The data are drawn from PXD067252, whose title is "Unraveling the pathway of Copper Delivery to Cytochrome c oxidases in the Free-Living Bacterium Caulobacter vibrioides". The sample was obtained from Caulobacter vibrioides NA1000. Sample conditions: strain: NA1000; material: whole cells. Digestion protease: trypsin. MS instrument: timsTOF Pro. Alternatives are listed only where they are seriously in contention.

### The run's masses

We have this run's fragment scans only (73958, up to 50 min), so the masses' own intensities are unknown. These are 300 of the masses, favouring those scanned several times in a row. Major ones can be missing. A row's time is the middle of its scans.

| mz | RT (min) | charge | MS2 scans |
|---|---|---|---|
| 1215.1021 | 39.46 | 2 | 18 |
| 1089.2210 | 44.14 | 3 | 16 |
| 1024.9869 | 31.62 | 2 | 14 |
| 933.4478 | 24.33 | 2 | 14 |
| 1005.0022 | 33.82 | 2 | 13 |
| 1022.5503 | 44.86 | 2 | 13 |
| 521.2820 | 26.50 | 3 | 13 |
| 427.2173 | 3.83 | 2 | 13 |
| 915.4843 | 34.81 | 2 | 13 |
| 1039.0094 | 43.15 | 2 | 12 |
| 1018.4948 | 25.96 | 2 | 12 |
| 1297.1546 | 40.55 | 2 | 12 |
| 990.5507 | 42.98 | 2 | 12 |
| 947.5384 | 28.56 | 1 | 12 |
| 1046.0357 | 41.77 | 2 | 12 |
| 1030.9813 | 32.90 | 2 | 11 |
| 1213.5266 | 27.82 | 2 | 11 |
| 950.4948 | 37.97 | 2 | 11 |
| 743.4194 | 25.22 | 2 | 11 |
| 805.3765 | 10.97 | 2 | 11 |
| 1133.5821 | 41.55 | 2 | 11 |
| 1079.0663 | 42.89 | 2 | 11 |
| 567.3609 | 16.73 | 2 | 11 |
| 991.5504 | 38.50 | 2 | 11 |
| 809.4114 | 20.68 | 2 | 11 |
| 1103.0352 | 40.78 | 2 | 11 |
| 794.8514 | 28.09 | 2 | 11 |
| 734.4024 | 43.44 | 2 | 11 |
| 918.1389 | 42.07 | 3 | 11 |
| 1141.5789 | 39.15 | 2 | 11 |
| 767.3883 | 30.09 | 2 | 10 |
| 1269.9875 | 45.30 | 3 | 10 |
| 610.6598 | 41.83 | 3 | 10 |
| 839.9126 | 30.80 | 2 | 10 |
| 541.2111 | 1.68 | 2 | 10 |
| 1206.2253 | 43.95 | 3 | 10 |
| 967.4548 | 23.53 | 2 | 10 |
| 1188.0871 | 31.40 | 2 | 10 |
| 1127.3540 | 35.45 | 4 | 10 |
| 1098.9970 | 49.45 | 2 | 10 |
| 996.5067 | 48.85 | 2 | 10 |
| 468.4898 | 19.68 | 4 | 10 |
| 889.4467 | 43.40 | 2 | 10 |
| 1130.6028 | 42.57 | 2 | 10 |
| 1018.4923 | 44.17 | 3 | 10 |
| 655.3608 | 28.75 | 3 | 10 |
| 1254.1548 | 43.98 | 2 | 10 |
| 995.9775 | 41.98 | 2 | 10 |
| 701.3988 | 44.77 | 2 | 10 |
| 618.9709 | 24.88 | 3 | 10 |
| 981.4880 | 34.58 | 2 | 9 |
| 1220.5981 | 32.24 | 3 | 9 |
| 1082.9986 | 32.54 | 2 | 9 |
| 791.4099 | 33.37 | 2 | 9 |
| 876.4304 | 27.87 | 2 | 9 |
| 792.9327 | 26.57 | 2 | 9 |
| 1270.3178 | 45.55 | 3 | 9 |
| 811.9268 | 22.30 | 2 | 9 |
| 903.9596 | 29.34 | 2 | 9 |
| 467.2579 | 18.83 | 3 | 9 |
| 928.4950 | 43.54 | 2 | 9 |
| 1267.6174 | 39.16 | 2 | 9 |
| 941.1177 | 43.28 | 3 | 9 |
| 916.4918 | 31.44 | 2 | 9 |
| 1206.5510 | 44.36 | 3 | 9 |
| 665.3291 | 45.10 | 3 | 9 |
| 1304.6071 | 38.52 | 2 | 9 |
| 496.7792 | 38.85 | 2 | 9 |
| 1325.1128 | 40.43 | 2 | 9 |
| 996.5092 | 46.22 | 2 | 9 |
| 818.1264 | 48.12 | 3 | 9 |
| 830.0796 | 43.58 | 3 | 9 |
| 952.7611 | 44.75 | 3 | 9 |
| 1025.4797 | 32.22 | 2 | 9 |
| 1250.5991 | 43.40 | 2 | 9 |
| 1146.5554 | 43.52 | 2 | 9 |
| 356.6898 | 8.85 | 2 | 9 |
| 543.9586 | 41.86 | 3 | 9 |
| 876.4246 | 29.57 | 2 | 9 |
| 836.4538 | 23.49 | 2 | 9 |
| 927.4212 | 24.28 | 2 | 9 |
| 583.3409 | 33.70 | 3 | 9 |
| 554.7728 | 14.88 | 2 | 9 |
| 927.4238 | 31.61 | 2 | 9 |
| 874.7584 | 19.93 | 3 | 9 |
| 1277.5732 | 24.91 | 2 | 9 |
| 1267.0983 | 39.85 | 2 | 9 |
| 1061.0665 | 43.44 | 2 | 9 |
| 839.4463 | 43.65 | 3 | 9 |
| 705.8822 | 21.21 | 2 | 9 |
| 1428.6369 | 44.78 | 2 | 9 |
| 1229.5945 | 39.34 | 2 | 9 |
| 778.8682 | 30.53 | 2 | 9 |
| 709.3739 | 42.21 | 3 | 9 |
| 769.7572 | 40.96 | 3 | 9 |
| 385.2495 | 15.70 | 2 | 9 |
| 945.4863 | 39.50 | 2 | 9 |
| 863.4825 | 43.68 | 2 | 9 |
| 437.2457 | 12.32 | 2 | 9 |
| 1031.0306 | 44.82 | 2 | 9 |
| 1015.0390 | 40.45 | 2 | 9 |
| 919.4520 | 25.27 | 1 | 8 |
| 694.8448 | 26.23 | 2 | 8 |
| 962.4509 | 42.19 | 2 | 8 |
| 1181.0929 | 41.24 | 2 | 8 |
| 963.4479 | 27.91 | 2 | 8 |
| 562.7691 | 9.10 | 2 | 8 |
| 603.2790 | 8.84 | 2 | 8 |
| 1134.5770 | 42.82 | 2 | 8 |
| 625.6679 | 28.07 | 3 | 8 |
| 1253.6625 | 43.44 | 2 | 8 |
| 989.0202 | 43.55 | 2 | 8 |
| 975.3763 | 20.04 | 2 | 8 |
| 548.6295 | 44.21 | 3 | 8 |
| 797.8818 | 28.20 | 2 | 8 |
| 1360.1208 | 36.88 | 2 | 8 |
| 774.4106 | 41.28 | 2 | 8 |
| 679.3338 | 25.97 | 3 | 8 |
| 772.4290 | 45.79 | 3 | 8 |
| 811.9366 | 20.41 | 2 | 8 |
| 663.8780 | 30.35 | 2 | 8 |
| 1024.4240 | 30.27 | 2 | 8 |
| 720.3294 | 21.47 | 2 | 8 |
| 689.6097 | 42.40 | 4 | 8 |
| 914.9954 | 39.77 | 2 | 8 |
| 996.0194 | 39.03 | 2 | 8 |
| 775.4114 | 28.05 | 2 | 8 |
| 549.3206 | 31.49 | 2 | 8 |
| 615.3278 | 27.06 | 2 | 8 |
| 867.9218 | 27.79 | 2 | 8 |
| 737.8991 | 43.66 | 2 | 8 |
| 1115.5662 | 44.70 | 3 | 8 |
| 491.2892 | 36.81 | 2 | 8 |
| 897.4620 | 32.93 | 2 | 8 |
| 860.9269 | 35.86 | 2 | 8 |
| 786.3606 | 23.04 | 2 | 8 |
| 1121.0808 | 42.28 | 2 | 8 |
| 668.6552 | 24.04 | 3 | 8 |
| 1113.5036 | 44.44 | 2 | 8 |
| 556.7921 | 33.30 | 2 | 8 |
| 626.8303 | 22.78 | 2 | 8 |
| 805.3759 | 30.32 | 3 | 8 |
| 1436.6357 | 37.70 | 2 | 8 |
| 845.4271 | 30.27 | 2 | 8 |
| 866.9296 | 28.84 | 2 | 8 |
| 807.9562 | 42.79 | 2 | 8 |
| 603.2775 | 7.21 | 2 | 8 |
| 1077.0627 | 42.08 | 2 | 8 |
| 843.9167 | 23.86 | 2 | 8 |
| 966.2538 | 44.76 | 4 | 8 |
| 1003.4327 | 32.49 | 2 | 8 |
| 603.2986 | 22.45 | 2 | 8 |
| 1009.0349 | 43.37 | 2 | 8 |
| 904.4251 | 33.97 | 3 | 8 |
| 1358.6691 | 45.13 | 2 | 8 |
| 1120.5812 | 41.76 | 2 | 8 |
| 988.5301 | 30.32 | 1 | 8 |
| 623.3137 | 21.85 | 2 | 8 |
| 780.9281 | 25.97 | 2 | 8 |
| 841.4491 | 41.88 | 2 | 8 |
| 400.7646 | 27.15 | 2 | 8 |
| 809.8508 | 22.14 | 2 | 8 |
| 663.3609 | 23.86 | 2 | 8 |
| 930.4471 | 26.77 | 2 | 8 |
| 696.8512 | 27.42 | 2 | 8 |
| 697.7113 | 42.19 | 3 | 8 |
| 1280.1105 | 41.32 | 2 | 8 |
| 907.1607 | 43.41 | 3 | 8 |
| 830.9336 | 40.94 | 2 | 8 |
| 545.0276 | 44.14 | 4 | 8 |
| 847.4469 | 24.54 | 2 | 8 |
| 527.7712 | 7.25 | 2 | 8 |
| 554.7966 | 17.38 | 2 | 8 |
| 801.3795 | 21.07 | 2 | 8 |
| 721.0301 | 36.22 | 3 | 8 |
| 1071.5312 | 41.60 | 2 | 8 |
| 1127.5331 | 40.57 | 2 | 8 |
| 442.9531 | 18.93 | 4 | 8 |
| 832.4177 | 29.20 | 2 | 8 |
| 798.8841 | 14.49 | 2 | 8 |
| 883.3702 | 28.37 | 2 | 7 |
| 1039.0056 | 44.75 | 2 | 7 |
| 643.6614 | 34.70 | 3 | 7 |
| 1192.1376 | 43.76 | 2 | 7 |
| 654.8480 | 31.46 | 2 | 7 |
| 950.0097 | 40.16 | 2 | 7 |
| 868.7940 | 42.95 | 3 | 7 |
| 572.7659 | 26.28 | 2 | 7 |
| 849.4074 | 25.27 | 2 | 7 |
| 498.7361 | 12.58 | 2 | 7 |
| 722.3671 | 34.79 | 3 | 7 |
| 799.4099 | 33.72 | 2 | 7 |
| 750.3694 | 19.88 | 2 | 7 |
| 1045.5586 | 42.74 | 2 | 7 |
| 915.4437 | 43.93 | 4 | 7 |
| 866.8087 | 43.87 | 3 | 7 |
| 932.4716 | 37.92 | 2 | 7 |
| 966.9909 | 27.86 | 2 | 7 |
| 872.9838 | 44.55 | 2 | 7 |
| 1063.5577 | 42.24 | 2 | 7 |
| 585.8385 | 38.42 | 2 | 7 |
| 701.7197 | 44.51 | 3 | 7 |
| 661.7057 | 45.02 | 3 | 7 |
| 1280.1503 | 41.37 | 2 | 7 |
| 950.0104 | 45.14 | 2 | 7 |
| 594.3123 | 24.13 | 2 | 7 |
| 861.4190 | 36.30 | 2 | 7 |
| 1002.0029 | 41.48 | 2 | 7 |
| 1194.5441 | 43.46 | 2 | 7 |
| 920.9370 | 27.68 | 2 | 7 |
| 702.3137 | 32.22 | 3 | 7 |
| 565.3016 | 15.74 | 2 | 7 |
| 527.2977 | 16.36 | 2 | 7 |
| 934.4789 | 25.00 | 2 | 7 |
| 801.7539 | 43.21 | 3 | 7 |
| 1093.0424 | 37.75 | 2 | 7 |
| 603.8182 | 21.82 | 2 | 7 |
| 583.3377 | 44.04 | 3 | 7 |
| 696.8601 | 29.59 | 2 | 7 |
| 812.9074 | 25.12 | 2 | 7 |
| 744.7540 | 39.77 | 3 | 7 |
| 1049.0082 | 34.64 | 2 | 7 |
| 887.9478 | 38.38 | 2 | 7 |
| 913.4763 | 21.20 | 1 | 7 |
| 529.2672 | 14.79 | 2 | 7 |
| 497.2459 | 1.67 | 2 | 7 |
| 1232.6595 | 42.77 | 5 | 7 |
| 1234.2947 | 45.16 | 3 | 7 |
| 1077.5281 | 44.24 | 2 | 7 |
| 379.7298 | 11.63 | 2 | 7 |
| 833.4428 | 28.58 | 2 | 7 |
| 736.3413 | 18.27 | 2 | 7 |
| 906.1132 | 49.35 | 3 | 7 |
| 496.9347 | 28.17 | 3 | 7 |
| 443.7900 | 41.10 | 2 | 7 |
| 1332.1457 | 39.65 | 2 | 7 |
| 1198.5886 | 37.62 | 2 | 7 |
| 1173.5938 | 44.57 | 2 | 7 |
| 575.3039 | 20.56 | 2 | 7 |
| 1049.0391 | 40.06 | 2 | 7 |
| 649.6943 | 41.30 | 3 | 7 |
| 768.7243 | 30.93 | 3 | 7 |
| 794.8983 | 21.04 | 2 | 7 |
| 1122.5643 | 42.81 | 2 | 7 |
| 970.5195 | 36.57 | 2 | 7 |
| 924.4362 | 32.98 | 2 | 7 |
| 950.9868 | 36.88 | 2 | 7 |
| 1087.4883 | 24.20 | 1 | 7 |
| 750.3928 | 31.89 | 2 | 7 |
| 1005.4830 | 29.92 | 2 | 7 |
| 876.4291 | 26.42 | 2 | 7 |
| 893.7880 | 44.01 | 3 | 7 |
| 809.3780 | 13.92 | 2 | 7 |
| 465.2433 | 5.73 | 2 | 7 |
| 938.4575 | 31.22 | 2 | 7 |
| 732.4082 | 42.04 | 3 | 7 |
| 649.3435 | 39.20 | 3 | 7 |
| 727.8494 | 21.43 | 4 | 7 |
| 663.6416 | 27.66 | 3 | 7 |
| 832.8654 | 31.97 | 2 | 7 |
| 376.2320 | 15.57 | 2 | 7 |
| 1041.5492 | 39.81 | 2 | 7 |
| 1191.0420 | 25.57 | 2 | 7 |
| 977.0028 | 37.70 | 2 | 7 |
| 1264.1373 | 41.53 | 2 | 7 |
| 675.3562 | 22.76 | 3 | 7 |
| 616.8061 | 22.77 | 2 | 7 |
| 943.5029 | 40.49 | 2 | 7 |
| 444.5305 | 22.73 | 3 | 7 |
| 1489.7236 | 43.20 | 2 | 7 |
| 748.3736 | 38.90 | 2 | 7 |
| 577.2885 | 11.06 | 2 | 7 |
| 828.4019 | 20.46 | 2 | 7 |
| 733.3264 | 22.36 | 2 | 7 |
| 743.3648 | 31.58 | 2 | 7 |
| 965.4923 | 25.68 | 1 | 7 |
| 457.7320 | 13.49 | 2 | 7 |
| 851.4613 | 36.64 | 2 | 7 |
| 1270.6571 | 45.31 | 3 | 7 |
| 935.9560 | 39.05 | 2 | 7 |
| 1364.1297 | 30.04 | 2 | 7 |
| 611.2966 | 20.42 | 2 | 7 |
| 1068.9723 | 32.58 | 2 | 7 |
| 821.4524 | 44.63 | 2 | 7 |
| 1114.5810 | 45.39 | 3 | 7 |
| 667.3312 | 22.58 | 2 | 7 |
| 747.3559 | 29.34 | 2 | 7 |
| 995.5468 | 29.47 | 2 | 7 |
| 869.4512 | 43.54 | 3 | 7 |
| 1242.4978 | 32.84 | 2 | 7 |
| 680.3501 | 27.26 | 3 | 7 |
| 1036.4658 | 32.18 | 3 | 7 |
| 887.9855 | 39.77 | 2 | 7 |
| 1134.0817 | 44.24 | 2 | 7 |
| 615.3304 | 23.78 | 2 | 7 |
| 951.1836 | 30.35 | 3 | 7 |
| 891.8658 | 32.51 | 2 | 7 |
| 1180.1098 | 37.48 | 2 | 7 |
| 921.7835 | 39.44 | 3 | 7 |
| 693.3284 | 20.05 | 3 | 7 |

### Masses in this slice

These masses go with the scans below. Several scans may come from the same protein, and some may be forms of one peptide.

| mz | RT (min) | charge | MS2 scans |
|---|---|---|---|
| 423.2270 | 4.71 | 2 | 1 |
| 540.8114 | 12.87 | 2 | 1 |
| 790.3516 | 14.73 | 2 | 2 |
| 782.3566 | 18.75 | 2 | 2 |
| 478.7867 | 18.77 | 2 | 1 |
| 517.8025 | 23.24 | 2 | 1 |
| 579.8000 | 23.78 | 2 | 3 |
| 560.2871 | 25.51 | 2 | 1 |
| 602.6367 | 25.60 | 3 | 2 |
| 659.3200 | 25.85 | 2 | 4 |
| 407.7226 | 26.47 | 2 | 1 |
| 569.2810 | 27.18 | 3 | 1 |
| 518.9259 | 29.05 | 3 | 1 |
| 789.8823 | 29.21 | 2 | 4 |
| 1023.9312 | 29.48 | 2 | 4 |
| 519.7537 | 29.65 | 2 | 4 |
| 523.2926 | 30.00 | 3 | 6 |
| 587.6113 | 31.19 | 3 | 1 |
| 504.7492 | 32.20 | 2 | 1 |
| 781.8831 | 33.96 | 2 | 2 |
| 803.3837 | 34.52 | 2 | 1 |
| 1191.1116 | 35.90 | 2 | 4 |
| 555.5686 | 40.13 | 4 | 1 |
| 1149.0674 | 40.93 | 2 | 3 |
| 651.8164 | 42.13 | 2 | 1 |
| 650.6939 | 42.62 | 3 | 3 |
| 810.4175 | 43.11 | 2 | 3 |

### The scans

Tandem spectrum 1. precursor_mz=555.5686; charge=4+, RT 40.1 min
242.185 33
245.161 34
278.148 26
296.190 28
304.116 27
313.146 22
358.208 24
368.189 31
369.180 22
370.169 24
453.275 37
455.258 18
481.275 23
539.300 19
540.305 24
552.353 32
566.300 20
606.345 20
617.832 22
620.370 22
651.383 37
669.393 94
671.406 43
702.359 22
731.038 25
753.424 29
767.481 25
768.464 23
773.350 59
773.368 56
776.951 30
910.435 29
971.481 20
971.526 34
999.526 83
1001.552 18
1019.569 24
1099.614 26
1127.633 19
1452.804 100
Likeliest peptide: IRDWSDLIKPGVAVITPNPK
Estimated probability: 90%
Other contenders: none close
Assigned peaks:
mz,ion
358.208,y3
368.189,b3-NH3
455.258,y4
651.383,y6-H2O
669.393,y6
768.464,y7
773.350,b6
971.526,a8
999.526,b8
1127.633,b9

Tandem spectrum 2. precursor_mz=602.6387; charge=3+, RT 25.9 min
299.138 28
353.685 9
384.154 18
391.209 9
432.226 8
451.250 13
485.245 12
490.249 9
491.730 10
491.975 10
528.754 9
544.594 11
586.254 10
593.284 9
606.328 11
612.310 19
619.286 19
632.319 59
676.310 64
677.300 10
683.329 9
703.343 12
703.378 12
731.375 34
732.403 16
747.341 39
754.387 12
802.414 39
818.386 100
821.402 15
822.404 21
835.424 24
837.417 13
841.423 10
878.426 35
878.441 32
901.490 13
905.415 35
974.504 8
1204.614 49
Likeliest peptide: ARQEFVAVSAAGM[+15.9949]APER
Estimated probability: 99%
Other contenders: none close
Assigned peaks:
mz,ion
451.250,b8++
485.245,b4
612.310,y6-CH4SO
619.286,y5
632.319,b5
676.310,y6
703.343,b14++
731.375,b6
747.341,y7
754.387,y8-CH4SO
802.414,b7
818.386,y8
901.490,b8
905.415,y9

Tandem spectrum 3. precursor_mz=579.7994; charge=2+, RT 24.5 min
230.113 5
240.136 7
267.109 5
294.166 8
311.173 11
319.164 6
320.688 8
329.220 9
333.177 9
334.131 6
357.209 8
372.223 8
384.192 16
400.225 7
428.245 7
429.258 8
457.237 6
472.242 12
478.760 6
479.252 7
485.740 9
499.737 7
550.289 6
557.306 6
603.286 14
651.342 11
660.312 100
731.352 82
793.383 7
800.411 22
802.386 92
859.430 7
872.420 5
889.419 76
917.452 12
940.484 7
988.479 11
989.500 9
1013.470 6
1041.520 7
Likeliest peptide: VAVSAAGMAPER
Estimated probability: 99%
Other contenders: none close
Assigned peaks:
mz,ion
230.113,int SAA
357.209,b4
384.192,y3-NH3
428.245,b5
472.242,y4
485.740,y10-H2O++
603.286,y5
660.312,y6
731.352,y7
802.386,y8
889.419,y9
988.479,y10
1041.520,y11-H2O

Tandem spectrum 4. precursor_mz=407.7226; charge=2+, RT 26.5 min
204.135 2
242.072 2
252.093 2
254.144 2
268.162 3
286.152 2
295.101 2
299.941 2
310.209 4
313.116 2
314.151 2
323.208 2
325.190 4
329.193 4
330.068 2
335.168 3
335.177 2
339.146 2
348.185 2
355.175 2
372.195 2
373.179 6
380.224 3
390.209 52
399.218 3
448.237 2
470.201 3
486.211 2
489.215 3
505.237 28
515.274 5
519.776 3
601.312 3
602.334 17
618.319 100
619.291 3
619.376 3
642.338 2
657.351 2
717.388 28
Likeliest peptide: PVLDSGAR
Estimated probability: 99%
Other contenders: none close
Assigned peaks:
mz,ion
286.152,y3-NH3
310.209,b3
372.195,y4-H2O
373.179,y4-NH3
390.209,y4
505.237,y5
618.319,y6
717.388,y7

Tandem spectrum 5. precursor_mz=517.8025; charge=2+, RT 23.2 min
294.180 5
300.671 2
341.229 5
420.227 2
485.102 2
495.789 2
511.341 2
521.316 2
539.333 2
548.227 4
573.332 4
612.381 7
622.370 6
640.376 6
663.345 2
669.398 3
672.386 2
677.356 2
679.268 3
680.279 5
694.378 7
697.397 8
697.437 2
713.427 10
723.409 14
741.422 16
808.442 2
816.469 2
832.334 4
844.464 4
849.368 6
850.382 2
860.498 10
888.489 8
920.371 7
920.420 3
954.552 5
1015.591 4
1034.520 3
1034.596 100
Likeliest peptide: ARLPTTTFK
Estimated probability: 99%
Other contenders: none close
Assigned peaks:
mz,ion
294.180,y2
341.229,b3
521.316,b5-H2O
539.333,b5
612.381,a6
622.370,b6-H2O
640.376,b6
677.356,y6-NH3
694.378,y6
713.427,a7
723.409,b7-H2O
741.422,b7
860.498,a8
888.489,b8
1034.596,precursor

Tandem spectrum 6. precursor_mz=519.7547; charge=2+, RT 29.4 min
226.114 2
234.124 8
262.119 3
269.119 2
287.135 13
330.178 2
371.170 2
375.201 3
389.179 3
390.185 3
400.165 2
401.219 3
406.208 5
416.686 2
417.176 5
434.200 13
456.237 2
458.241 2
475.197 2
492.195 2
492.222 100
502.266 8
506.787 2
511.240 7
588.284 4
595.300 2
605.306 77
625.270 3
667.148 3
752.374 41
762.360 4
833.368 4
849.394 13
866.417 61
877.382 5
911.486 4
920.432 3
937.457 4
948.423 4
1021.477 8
Likeliest peptide: TANFIGMER
Estimated probability: 99%
Other contenders: none close
Assigned peaks:
mz,ion
234.124,int NF-CO
262.119,int NF
287.135,b3
375.201,int NFI
406.208,a4
417.176,b4-NH3
434.200,b4
475.197,y4-NH3
492.222,y4
511.240,precursor-NH3++
588.284,y5-NH3
605.306,y5
752.374,y6
849.394,y7-NH3
866.417,y7
920.432,y8-NH3
937.457,y8

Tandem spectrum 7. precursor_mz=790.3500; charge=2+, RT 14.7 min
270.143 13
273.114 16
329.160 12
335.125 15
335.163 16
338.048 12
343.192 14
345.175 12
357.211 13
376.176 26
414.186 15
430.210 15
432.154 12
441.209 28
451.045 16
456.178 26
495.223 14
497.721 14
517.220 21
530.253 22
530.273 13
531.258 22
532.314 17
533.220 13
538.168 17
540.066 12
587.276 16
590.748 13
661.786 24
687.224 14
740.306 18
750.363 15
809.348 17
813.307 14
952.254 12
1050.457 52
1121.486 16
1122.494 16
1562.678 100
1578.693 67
Likeliest peptide: ASVSNAGPSAGM[+15.9949]SADGGK
Estimated probability: 90%
Other contenders: none close
Assigned peaks:
mz,ion
345.175,b4
376.176,y4
441.209,b5-H2O
517.220,y6-NH3
530.253,b6
587.276,b7
661.786,y15++
809.348,y9
1050.457,y12
1121.486,y13
1122.494,y13 13C

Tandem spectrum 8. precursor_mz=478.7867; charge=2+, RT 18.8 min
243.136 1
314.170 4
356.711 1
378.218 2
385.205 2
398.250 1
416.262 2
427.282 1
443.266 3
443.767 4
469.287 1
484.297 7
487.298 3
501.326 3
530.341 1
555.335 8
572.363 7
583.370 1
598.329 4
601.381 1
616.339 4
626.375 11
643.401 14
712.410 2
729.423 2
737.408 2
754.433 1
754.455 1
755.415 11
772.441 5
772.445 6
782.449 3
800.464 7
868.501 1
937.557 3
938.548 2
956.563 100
Likeliest peptide: ALEAAGLRR
Estimated probability: 99%
Other contenders: none close
Assigned peaks:
mz,ion
314.170,b3
385.205,b4
398.250,int AGLR
427.282,y3-NH3
443.266,y8++
484.297,y4-NH3
501.326,y4
555.335,y5-NH3
572.363,y5
626.375,y6-NH3
643.401,y6
754.433,y7-H2O
754.455,a8
755.415,y7-NH3
772.441,y7
782.449,b8
868.501,y8-NH3
956.563,precursor

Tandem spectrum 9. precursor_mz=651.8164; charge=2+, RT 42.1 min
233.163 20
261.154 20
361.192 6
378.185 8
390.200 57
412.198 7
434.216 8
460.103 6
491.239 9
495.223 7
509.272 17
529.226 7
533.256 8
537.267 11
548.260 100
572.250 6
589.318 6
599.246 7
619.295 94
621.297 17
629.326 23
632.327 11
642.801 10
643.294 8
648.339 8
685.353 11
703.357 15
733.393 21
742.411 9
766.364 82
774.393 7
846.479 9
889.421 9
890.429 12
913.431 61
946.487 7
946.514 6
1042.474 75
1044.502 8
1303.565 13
Likeliest peptide: FLEFFAGGGMAR
Estimated probability: 99%
Other contenders: none close
Assigned peaks:
mz,ion
233.163,a2
390.200,b3
434.216,y4
491.239,y5
495.223,int EFFA
509.272,a4
537.267,b4
548.260,y6
619.295,y7
766.364,y8
913.431,y9
1042.474,y10

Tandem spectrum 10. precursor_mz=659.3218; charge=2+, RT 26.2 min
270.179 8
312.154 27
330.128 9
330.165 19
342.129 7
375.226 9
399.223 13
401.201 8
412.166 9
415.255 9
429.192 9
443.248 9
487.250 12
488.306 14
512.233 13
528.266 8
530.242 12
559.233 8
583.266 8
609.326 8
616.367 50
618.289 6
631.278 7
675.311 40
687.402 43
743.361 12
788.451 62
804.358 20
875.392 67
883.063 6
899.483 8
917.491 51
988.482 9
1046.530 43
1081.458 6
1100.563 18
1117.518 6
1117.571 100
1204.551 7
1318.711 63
Likeliest peptide: LSEIAEGMDQPK
Estimated probability: 99%
Other contenders: none close
Assigned peaks:
mz,ion
312.154,b3-H2O
330.165,b3
401.201,int SEIA
415.255,a4
429.192,y8-H2O++
443.248,b4
487.250,y4
618.289,y5
675.311,y6
804.358,y7
875.392,y8
988.482,y9
1117.518,y10
1204.551,y11
Another precursor seems to contribute: VVAEETAGAIVEK [z=2] - b3 270.179, y3 375.226, b4 399.223, y4 488.306, b5 528.266, y6 616.367, y7 687.402, y8 788.451, y9 917.491, y10 1046.530, y11 1117.571

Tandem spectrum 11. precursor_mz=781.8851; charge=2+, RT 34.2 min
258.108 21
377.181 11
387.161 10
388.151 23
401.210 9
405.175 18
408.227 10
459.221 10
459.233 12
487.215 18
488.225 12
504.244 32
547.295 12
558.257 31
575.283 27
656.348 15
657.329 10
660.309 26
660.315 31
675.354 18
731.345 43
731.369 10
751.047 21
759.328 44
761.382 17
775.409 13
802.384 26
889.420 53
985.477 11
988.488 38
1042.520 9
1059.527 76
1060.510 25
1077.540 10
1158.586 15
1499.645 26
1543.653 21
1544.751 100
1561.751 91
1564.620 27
Against scan 3, the neutral mass is about 404.17 Da heavier. Recurring here: that scan's y6, y7, y8, y9 and y10. Shifted by that mass: that scan's b4 to 761.382 (b7 here).
Likeliest peptide: QEFVAVSAAGMAPER
Estimated probability: 99%
Other contenders: none close
Assigned peaks:
mz,ion
258.108,b2
377.181,a3
387.161,b3-H2O
388.151,b3-NH3
401.210,y3
405.175,b3
487.215,b4-NH3
504.244,b4
558.257,b5-NH3
575.283,b5
656.348,b6-H2O
657.329,b6-NH3
660.315,y6
731.345,y7
761.382,b7
802.384,y8
889.420,y9
988.488,y10
1059.527,y11
1158.586,y12

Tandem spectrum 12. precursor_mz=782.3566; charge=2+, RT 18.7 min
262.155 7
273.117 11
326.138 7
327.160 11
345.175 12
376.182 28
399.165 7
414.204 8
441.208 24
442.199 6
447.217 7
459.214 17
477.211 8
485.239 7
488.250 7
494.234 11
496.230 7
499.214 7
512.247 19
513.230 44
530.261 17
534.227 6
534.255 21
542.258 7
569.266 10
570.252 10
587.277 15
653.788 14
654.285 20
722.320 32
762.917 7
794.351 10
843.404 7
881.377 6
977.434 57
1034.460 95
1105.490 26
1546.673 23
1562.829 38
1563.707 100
Compared with scan 7, this peptide measures about 15.99 Da lighter. Shared peaks include that scan's b4, b6, b7 and y4. Shifted by that mass, divided by the ion's charge: that scan's y12 to 1034.460, y13 to 1105.490, y15++ to 653.788.
Likeliest peptide: ASVSNAGPSAGMSADGGK
Estimated probability: 99%
Other contenders: none close
Assigned peaks:
mz,ion
273.117,int SNA
327.160,b4-H2O
345.175,b4
376.182,y4
441.208,b5-H2O
442.199,b5-NH3
447.217,y5
459.214,b5
512.247,b6-H2O
513.230,b6-NH3
530.261,b6
534.255,y6
569.266,b7-H2O
570.252,b7-NH3
587.277,b7
653.788,y15++
654.285,y15++ 13C
722.320,y8
977.434,y11
1034.460,y12
1105.490,y13
1563.707,precursor

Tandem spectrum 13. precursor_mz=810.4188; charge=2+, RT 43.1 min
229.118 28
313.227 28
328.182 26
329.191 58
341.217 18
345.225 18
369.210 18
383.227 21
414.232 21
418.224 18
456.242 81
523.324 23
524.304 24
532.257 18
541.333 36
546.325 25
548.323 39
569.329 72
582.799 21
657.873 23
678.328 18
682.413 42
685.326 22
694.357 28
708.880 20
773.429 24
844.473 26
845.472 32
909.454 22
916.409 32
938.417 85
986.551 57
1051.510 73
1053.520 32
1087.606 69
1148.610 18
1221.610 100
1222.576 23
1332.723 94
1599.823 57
Likeliest peptide: DLVAGILEDEGYAVR
Estimated probability: 99%
Other contenders: none close
Assigned peaks:
mz,ion
229.118,b2
341.217,int LVAG
345.225,y3
456.242,b5
541.333,a6
569.329,b6
582.799,y10++
682.413,b7
694.357,y6
938.417,y8
1051.510,y9
1221.610,y11

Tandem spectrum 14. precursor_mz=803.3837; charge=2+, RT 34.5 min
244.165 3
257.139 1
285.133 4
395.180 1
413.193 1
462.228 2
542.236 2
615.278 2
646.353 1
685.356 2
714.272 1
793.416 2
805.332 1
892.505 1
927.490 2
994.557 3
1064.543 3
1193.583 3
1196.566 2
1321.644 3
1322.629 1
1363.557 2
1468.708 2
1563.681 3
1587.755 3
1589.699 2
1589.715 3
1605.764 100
Likeliest peptide: HFQEGDVFALSAER
Estimated probability: 99%
Other contenders: none close
Assigned peaks:
mz,ion
257.139,a2
285.133,b2
395.180,b3-H2O
413.193,b3
462.228,y4
542.236,b4
646.353,y6
714.272,b6
793.416,y7
892.505,y8
1064.543,y10
1193.583,y11
1321.644,y12
1468.708,y13
1605.764,precursor

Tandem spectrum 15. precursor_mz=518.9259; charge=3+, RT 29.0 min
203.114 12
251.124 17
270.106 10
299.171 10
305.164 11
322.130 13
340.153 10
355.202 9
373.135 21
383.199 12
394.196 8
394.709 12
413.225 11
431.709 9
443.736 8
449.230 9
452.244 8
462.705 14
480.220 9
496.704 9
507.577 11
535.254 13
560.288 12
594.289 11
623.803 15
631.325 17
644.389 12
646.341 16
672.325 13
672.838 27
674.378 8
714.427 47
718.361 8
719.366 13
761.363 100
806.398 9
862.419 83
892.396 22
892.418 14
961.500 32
Likeliest peptide: NPPGDLVGSSAFHTR
Estimated probability: 99%
Other contenders: none close
Assigned peaks:
mz,ion
270.106,int PGD
394.196,y7-H2O++
413.225,y3
431.709,y8++
560.288,y4
594.289,b6
623.803,y12++
631.325,y5
718.361,y6
862.419,y8
961.500,y9

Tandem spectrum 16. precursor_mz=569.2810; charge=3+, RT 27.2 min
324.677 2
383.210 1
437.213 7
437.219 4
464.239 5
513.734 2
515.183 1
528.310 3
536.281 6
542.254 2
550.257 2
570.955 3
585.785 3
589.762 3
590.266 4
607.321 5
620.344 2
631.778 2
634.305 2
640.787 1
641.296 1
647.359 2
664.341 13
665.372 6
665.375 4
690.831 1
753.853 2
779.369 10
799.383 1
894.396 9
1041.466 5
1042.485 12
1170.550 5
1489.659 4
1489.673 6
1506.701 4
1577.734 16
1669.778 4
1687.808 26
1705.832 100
Likeliest peptide: KAQVTHFDDGAVFDR
Estimated probability: 99%
Other contenders: none close
Assigned peaks:
mz,ion
324.677,b6-NH3++
437.213,y3
464.239,b8++
528.310,b5
536.281,y4
550.257,b10++
585.785,b11++
589.762,y10++
590.266,y10++ 13C
607.321,y5
631.778,y11-NH3++
647.359,b6-H2O
664.341,y6
665.372,b6
753.853,y13++
779.369,y7
894.396,y8
1041.466,y9
1042.485,b9
1170.550,b11
1489.673,y13-NH3
1506.701,y13
1577.734,y14
1705.832,precursor

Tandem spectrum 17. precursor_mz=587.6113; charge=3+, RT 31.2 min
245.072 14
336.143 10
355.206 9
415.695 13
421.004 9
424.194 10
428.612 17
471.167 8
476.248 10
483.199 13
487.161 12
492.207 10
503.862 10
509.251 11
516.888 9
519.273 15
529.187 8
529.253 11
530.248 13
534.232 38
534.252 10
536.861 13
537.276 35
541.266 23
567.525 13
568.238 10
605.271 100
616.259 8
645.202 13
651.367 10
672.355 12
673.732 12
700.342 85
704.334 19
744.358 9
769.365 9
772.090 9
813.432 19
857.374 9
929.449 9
Likeliest peptide: AHGGTLYLDEVADM[+15.9949]PR
Estimated probability: 90%
Other contenders: none close
Assigned peaks:
mz,ion
424.194,b5
519.273,b6-H2O
529.253,b10++
534.232,y4
537.276,b6
605.271,y5
700.342,b7
704.334,y6
813.432,b8

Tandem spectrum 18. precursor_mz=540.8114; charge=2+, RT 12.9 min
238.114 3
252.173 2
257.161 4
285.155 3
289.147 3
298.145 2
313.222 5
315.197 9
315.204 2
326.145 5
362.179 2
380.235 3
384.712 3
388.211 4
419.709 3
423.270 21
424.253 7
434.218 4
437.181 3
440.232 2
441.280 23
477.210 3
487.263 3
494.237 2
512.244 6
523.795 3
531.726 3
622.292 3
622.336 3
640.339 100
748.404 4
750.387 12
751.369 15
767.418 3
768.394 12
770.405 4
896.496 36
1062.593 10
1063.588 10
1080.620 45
Likeliest peptide: ALKQPGGNPAK
Estimated probability: 90%
Other contenders: none close
Assigned peaks:
mz,ion
257.161,int KQ
313.222,b3
315.204,y3
326.145,int PGGN
423.270,b4-H2O
424.253,b4-NH3
440.232,y9-NH3++
441.280,b4
494.237,int PGGNPA
640.339,y7
748.404,b8-H2O
751.369,y8-NH3
768.394,y8
896.496,y9
1080.620,precursor

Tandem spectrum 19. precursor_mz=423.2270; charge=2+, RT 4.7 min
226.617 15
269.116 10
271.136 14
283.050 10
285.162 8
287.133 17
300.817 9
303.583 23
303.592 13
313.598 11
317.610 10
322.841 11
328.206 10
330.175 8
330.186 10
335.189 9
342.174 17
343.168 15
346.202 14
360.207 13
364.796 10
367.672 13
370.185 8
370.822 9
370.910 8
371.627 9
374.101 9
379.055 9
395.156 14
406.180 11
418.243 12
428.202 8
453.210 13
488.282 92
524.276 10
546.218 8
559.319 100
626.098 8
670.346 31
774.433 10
Likeliest peptide: ASQAAAQAK
Estimated probability: 90%
Other contenders: none close
Assigned peaks:
mz,ion
287.133,b3
342.174,int QAAA
346.202,y3
488.282,y5
559.319,y6
670.346,y7-NH3

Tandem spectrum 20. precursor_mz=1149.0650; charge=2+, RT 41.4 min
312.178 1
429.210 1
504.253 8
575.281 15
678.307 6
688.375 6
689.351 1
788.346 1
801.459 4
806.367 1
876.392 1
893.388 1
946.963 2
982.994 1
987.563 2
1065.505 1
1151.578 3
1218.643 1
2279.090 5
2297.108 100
Likeliest peptide: unassigned
A peptide near this m/z would explain some peaks: IGYASADQSWTESVLLAGQSGR [z=2] - y5 504.253, b7 678.307, y7 688.375, y8 801.459, b8 806.367, y10 987.563

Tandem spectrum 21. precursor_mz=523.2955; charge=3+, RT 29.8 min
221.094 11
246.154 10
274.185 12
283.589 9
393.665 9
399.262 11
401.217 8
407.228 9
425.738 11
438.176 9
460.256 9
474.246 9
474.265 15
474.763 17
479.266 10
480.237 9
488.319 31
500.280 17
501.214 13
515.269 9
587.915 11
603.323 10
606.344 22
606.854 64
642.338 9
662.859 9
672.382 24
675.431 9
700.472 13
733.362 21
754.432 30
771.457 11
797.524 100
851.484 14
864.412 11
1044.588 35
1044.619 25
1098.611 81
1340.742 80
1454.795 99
Likeliest peptide: INEIVNNPRPFVR
Estimated probability: 99%
Other contenders: none close
Assigned peaks:
mz,ion
274.185,y2
500.280,y8++
606.344,y10++
754.432,y6-NH3
771.457,y6
1098.611,y9
1340.742,y11
1454.795,y12

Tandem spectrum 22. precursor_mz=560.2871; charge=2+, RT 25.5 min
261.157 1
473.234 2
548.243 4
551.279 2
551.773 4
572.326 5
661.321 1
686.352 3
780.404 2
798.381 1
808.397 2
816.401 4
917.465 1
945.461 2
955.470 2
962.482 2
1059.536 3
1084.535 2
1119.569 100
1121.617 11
Likeliest peptide: FREDLFHR
Estimated probability: 99%
Other contenders: none close
Assigned peaks:
mz,ion
473.234,b7++
548.243,b4
551.279,precursor-H2O++
551.773,precursor-NH3++
572.326,y4
661.321,b5
780.404,a6
798.381,y6-H2O
808.397,b6
816.401,y6
917.465,a7
945.461,b7
955.470,y7-NH3
1119.569,precursor

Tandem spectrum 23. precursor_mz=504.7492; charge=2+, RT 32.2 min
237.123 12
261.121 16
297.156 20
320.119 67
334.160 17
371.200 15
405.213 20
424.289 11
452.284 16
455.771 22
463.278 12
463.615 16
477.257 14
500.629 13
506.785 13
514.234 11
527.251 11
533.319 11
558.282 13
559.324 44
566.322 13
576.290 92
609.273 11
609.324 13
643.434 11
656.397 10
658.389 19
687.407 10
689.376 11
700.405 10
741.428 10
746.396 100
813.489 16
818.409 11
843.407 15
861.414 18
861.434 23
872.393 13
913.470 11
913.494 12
Likeliest peptide: FDGLAGC[+57.0215]LR
Estimated probability: 99%
Other contenders: none close
Assigned peaks:
mz,ion
320.119,b3
576.290,y5
689.376,y6
746.396,y7
843.407,y8-H2O
861.434,y8

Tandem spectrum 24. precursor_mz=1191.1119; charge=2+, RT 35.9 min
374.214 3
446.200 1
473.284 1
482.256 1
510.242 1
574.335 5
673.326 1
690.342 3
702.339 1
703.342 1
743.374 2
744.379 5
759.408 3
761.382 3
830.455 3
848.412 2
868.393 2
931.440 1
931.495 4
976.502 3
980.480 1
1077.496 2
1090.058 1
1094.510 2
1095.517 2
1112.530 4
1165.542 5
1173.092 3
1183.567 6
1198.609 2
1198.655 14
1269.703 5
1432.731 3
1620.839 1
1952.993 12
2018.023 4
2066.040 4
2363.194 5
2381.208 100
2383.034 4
Likeliest peptide: TTINPYASTYAPGLTAGQTVAQR
Estimated probability: 99%
Other contenders: none close
Assigned peaks:
mz,ion
374.214,y3
473.284,y4
574.335,y5
673.326,b6-NH3
690.342,b6
743.374,b7-H2O
759.408,y7
761.382,b7
830.455,y8
848.412,b8
931.440,b9-H2O
931.495,y9
976.502,y19++
1090.058,y21++
1094.510,b10-H2O
1095.517,b10-NH3
1112.530,b10
1165.542,b11-H2O
1183.567,b11
1198.655,y12
1269.703,y13
1432.731,y14
1620.839,y16
2066.040,y20
2381.208,precursor

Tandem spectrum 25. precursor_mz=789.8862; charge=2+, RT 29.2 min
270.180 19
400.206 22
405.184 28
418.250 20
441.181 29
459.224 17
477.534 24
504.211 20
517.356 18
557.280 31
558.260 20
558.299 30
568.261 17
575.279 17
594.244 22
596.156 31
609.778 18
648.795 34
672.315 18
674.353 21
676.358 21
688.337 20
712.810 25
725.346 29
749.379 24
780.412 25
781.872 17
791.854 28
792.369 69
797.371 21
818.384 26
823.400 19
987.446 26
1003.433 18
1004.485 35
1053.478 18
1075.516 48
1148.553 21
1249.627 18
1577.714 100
Relative to scan 11, this peptide measures about 16.00 Da heavier. Recurring here: scan 11's b3 and b5. Shifted by that mass: scan 11's y8 to 818.384, y10 to 1004.485, y11 to 1075.516.
Likeliest peptide: QEFVAVSAAGM[+15.9949]APER
Estimated probability: 90%
Other contenders: none close
Assigned peaks:
mz,ion
270.180,int VAV
405.184,b3
557.280,b5-H2O
558.260,b5-NH3
575.279,b5
674.353,b6
818.384,y8
987.446,y10-NH3
1004.485,y10
1075.516,y11

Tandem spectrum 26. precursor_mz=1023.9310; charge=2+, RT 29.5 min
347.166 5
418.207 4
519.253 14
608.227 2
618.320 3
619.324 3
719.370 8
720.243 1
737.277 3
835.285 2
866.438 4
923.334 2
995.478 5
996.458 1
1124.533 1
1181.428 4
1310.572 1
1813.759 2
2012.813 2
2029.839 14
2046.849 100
Likeliest peptide: unidentified

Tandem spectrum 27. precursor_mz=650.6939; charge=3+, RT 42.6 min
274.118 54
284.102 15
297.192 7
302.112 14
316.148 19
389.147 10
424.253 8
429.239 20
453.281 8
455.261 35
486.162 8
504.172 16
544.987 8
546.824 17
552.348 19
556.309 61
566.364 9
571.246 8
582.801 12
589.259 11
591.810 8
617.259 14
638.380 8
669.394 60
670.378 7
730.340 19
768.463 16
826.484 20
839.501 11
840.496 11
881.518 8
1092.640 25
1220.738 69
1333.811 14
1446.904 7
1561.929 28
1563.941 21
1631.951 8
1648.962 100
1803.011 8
Against scan 1, this peptide measures about 269.19 Da lighter. The peaks in common include that scan's y4, y6 and y7. Shifted by that mass: scan 1's b6 to 504.172 (b4 here), b8 to 730.340 (b6 here).
Likeliest peptide: DWSDLIKPGVAVITPNPK
Estimated probability: 99%
Other contenders: none close
Assigned peaks:
mz,ion
274.118,a2
284.102,b2-H2O
302.112,b2
316.148,int SDL
389.147,b3
424.253,int PGVAV
455.261,y4
486.162,b4-H2O
504.172,b4
546.824,y11++
556.309,y5
582.801,b11-H2O++
589.259,a5
591.810,b11++
617.259,b5
669.394,y6
730.340,b6
768.463,y7
839.501,y8
1092.640,y11
1220.738,y12
1333.811,y13
1446.904,y14
1561.929,y15
1631.951,y16-NH3
1648.962,y16

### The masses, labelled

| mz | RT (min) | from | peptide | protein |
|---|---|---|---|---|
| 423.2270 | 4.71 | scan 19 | ASQAAAQAK | Uncharacterized protein (A0A0H3CCY1) |
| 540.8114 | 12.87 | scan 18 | ALKQPGGNPAK | ABC-type sulfate transport system, periplasmic component (A0A0H3C475) |
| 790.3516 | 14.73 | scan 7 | ASVSNAGPSAGM[+15.9949]SADGGK | Glucose/fructose transport protein (A0A0H3C6H3) |
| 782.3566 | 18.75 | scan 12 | ASVSNAGPSAGMSADGGK | Glucose/fructose transport protein (A0A0H3C6H3) |
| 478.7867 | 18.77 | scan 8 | ALEAAGLRR | ntrX |
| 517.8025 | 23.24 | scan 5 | ARLPTTTFK | PadR-family transcriptional regulator (A0A0H3CCX3) |
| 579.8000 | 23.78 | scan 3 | VAVSAAGMAPER | ntrX |
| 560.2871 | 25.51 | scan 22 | FREDLFHR | ntrX |
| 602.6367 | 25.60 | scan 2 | ARQEFVAVSAAGM[+15.9949]APER | ntrX |
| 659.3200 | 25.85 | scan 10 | LSEIAEGMDQPK | parD2 |
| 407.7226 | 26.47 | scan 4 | PVLDSGAR | ABC-type sulfate transport system, periplasmic component (A0A0H3C475) |
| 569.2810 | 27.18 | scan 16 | KAQVTHFDDGAVFDR | ABC-type sulfate transport system, periplasmic component (A0A0H3C475) |
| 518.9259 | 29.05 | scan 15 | NPPGDLVGSSAFHTR | DNA (cytosine-5-)-methyltransferase (A0A0H3CFS9) |
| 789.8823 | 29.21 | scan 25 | QEFVAVSAAGM[+15.9949]APER | ntrX |
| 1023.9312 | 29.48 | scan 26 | no label | - |
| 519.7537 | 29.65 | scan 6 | TANFIGMER | ntrX |
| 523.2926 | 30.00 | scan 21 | INEIVNNPRPFVR | cleB |
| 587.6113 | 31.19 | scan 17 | AHGGTLYLDEVADM[+15.9949]PR | ntrX |
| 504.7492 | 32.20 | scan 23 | FDGLAGC[+57.0215]LR | DNA (cytosine-5-)-methyltransferase (A0A0H3CFS9) |
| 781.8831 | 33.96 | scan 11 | QEFVAVSAAGMAPER | ntrX |
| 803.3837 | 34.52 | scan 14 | HFQEGDVFALSAER | DNA (cytosine-5-)-methyltransferase (A0A0H3CFS9) |
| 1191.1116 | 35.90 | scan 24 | TTINPYASTYAPGLTAGQTVAQR | Uncharacterized protein (A0A0H3CCY1) |
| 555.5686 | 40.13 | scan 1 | IRDWSDLIKPGVAVITPNPK | ABC-type sulfate transport system, periplasmic component (A0A0H3C475) |
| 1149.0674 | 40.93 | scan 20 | no label | - |
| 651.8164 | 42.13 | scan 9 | FLEFFAGGGMAR | DNA (cytosine-5-)-methyltransferase (A0A0H3CFS9) |
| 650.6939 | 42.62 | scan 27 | DWSDLIKPGVAVITPNPK | ABC-type sulfate transport system, periplasmic component (A0A0H3C475) |
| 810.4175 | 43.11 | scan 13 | DLVAGILEDEGYAVR | ntrX |

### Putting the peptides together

- Scans 1, 4, 16, 18 and 27: 5 peptides of ABC-type sulfate transport system, periplasmic component (CCNA_00288, A0A0H3C475). These scans cover residues 148-167, 183-193, 206-213 and 330-344 of its 349 residues.
- Scans 2, 3, 6, 8, 11, 13, 17, 22 and 25: 8 peptides of Nitrogen assimilation regulatory protein ntrX (ntrX, A0A0H3C963). These scans cover residues 16-30, 119-127, 190-206, 230-245, 292-299 and 433-441 of its 462 residues.
- Scans 9, 14, 15 and 23: 4 peptides of DNA (cytosine-5-)-methyltransferase (CCNA_03741, A0A0H3CFS9). These scans cover residues 9-20, 53-66, 175-189 and 283-291 of its 374 residues.
- Scans 19 and 24: 2 peptides of Uncharacterized protein (CCNA_03297, A0A0H3CCY1). These scans cover residues 2-33 of its 371 residues.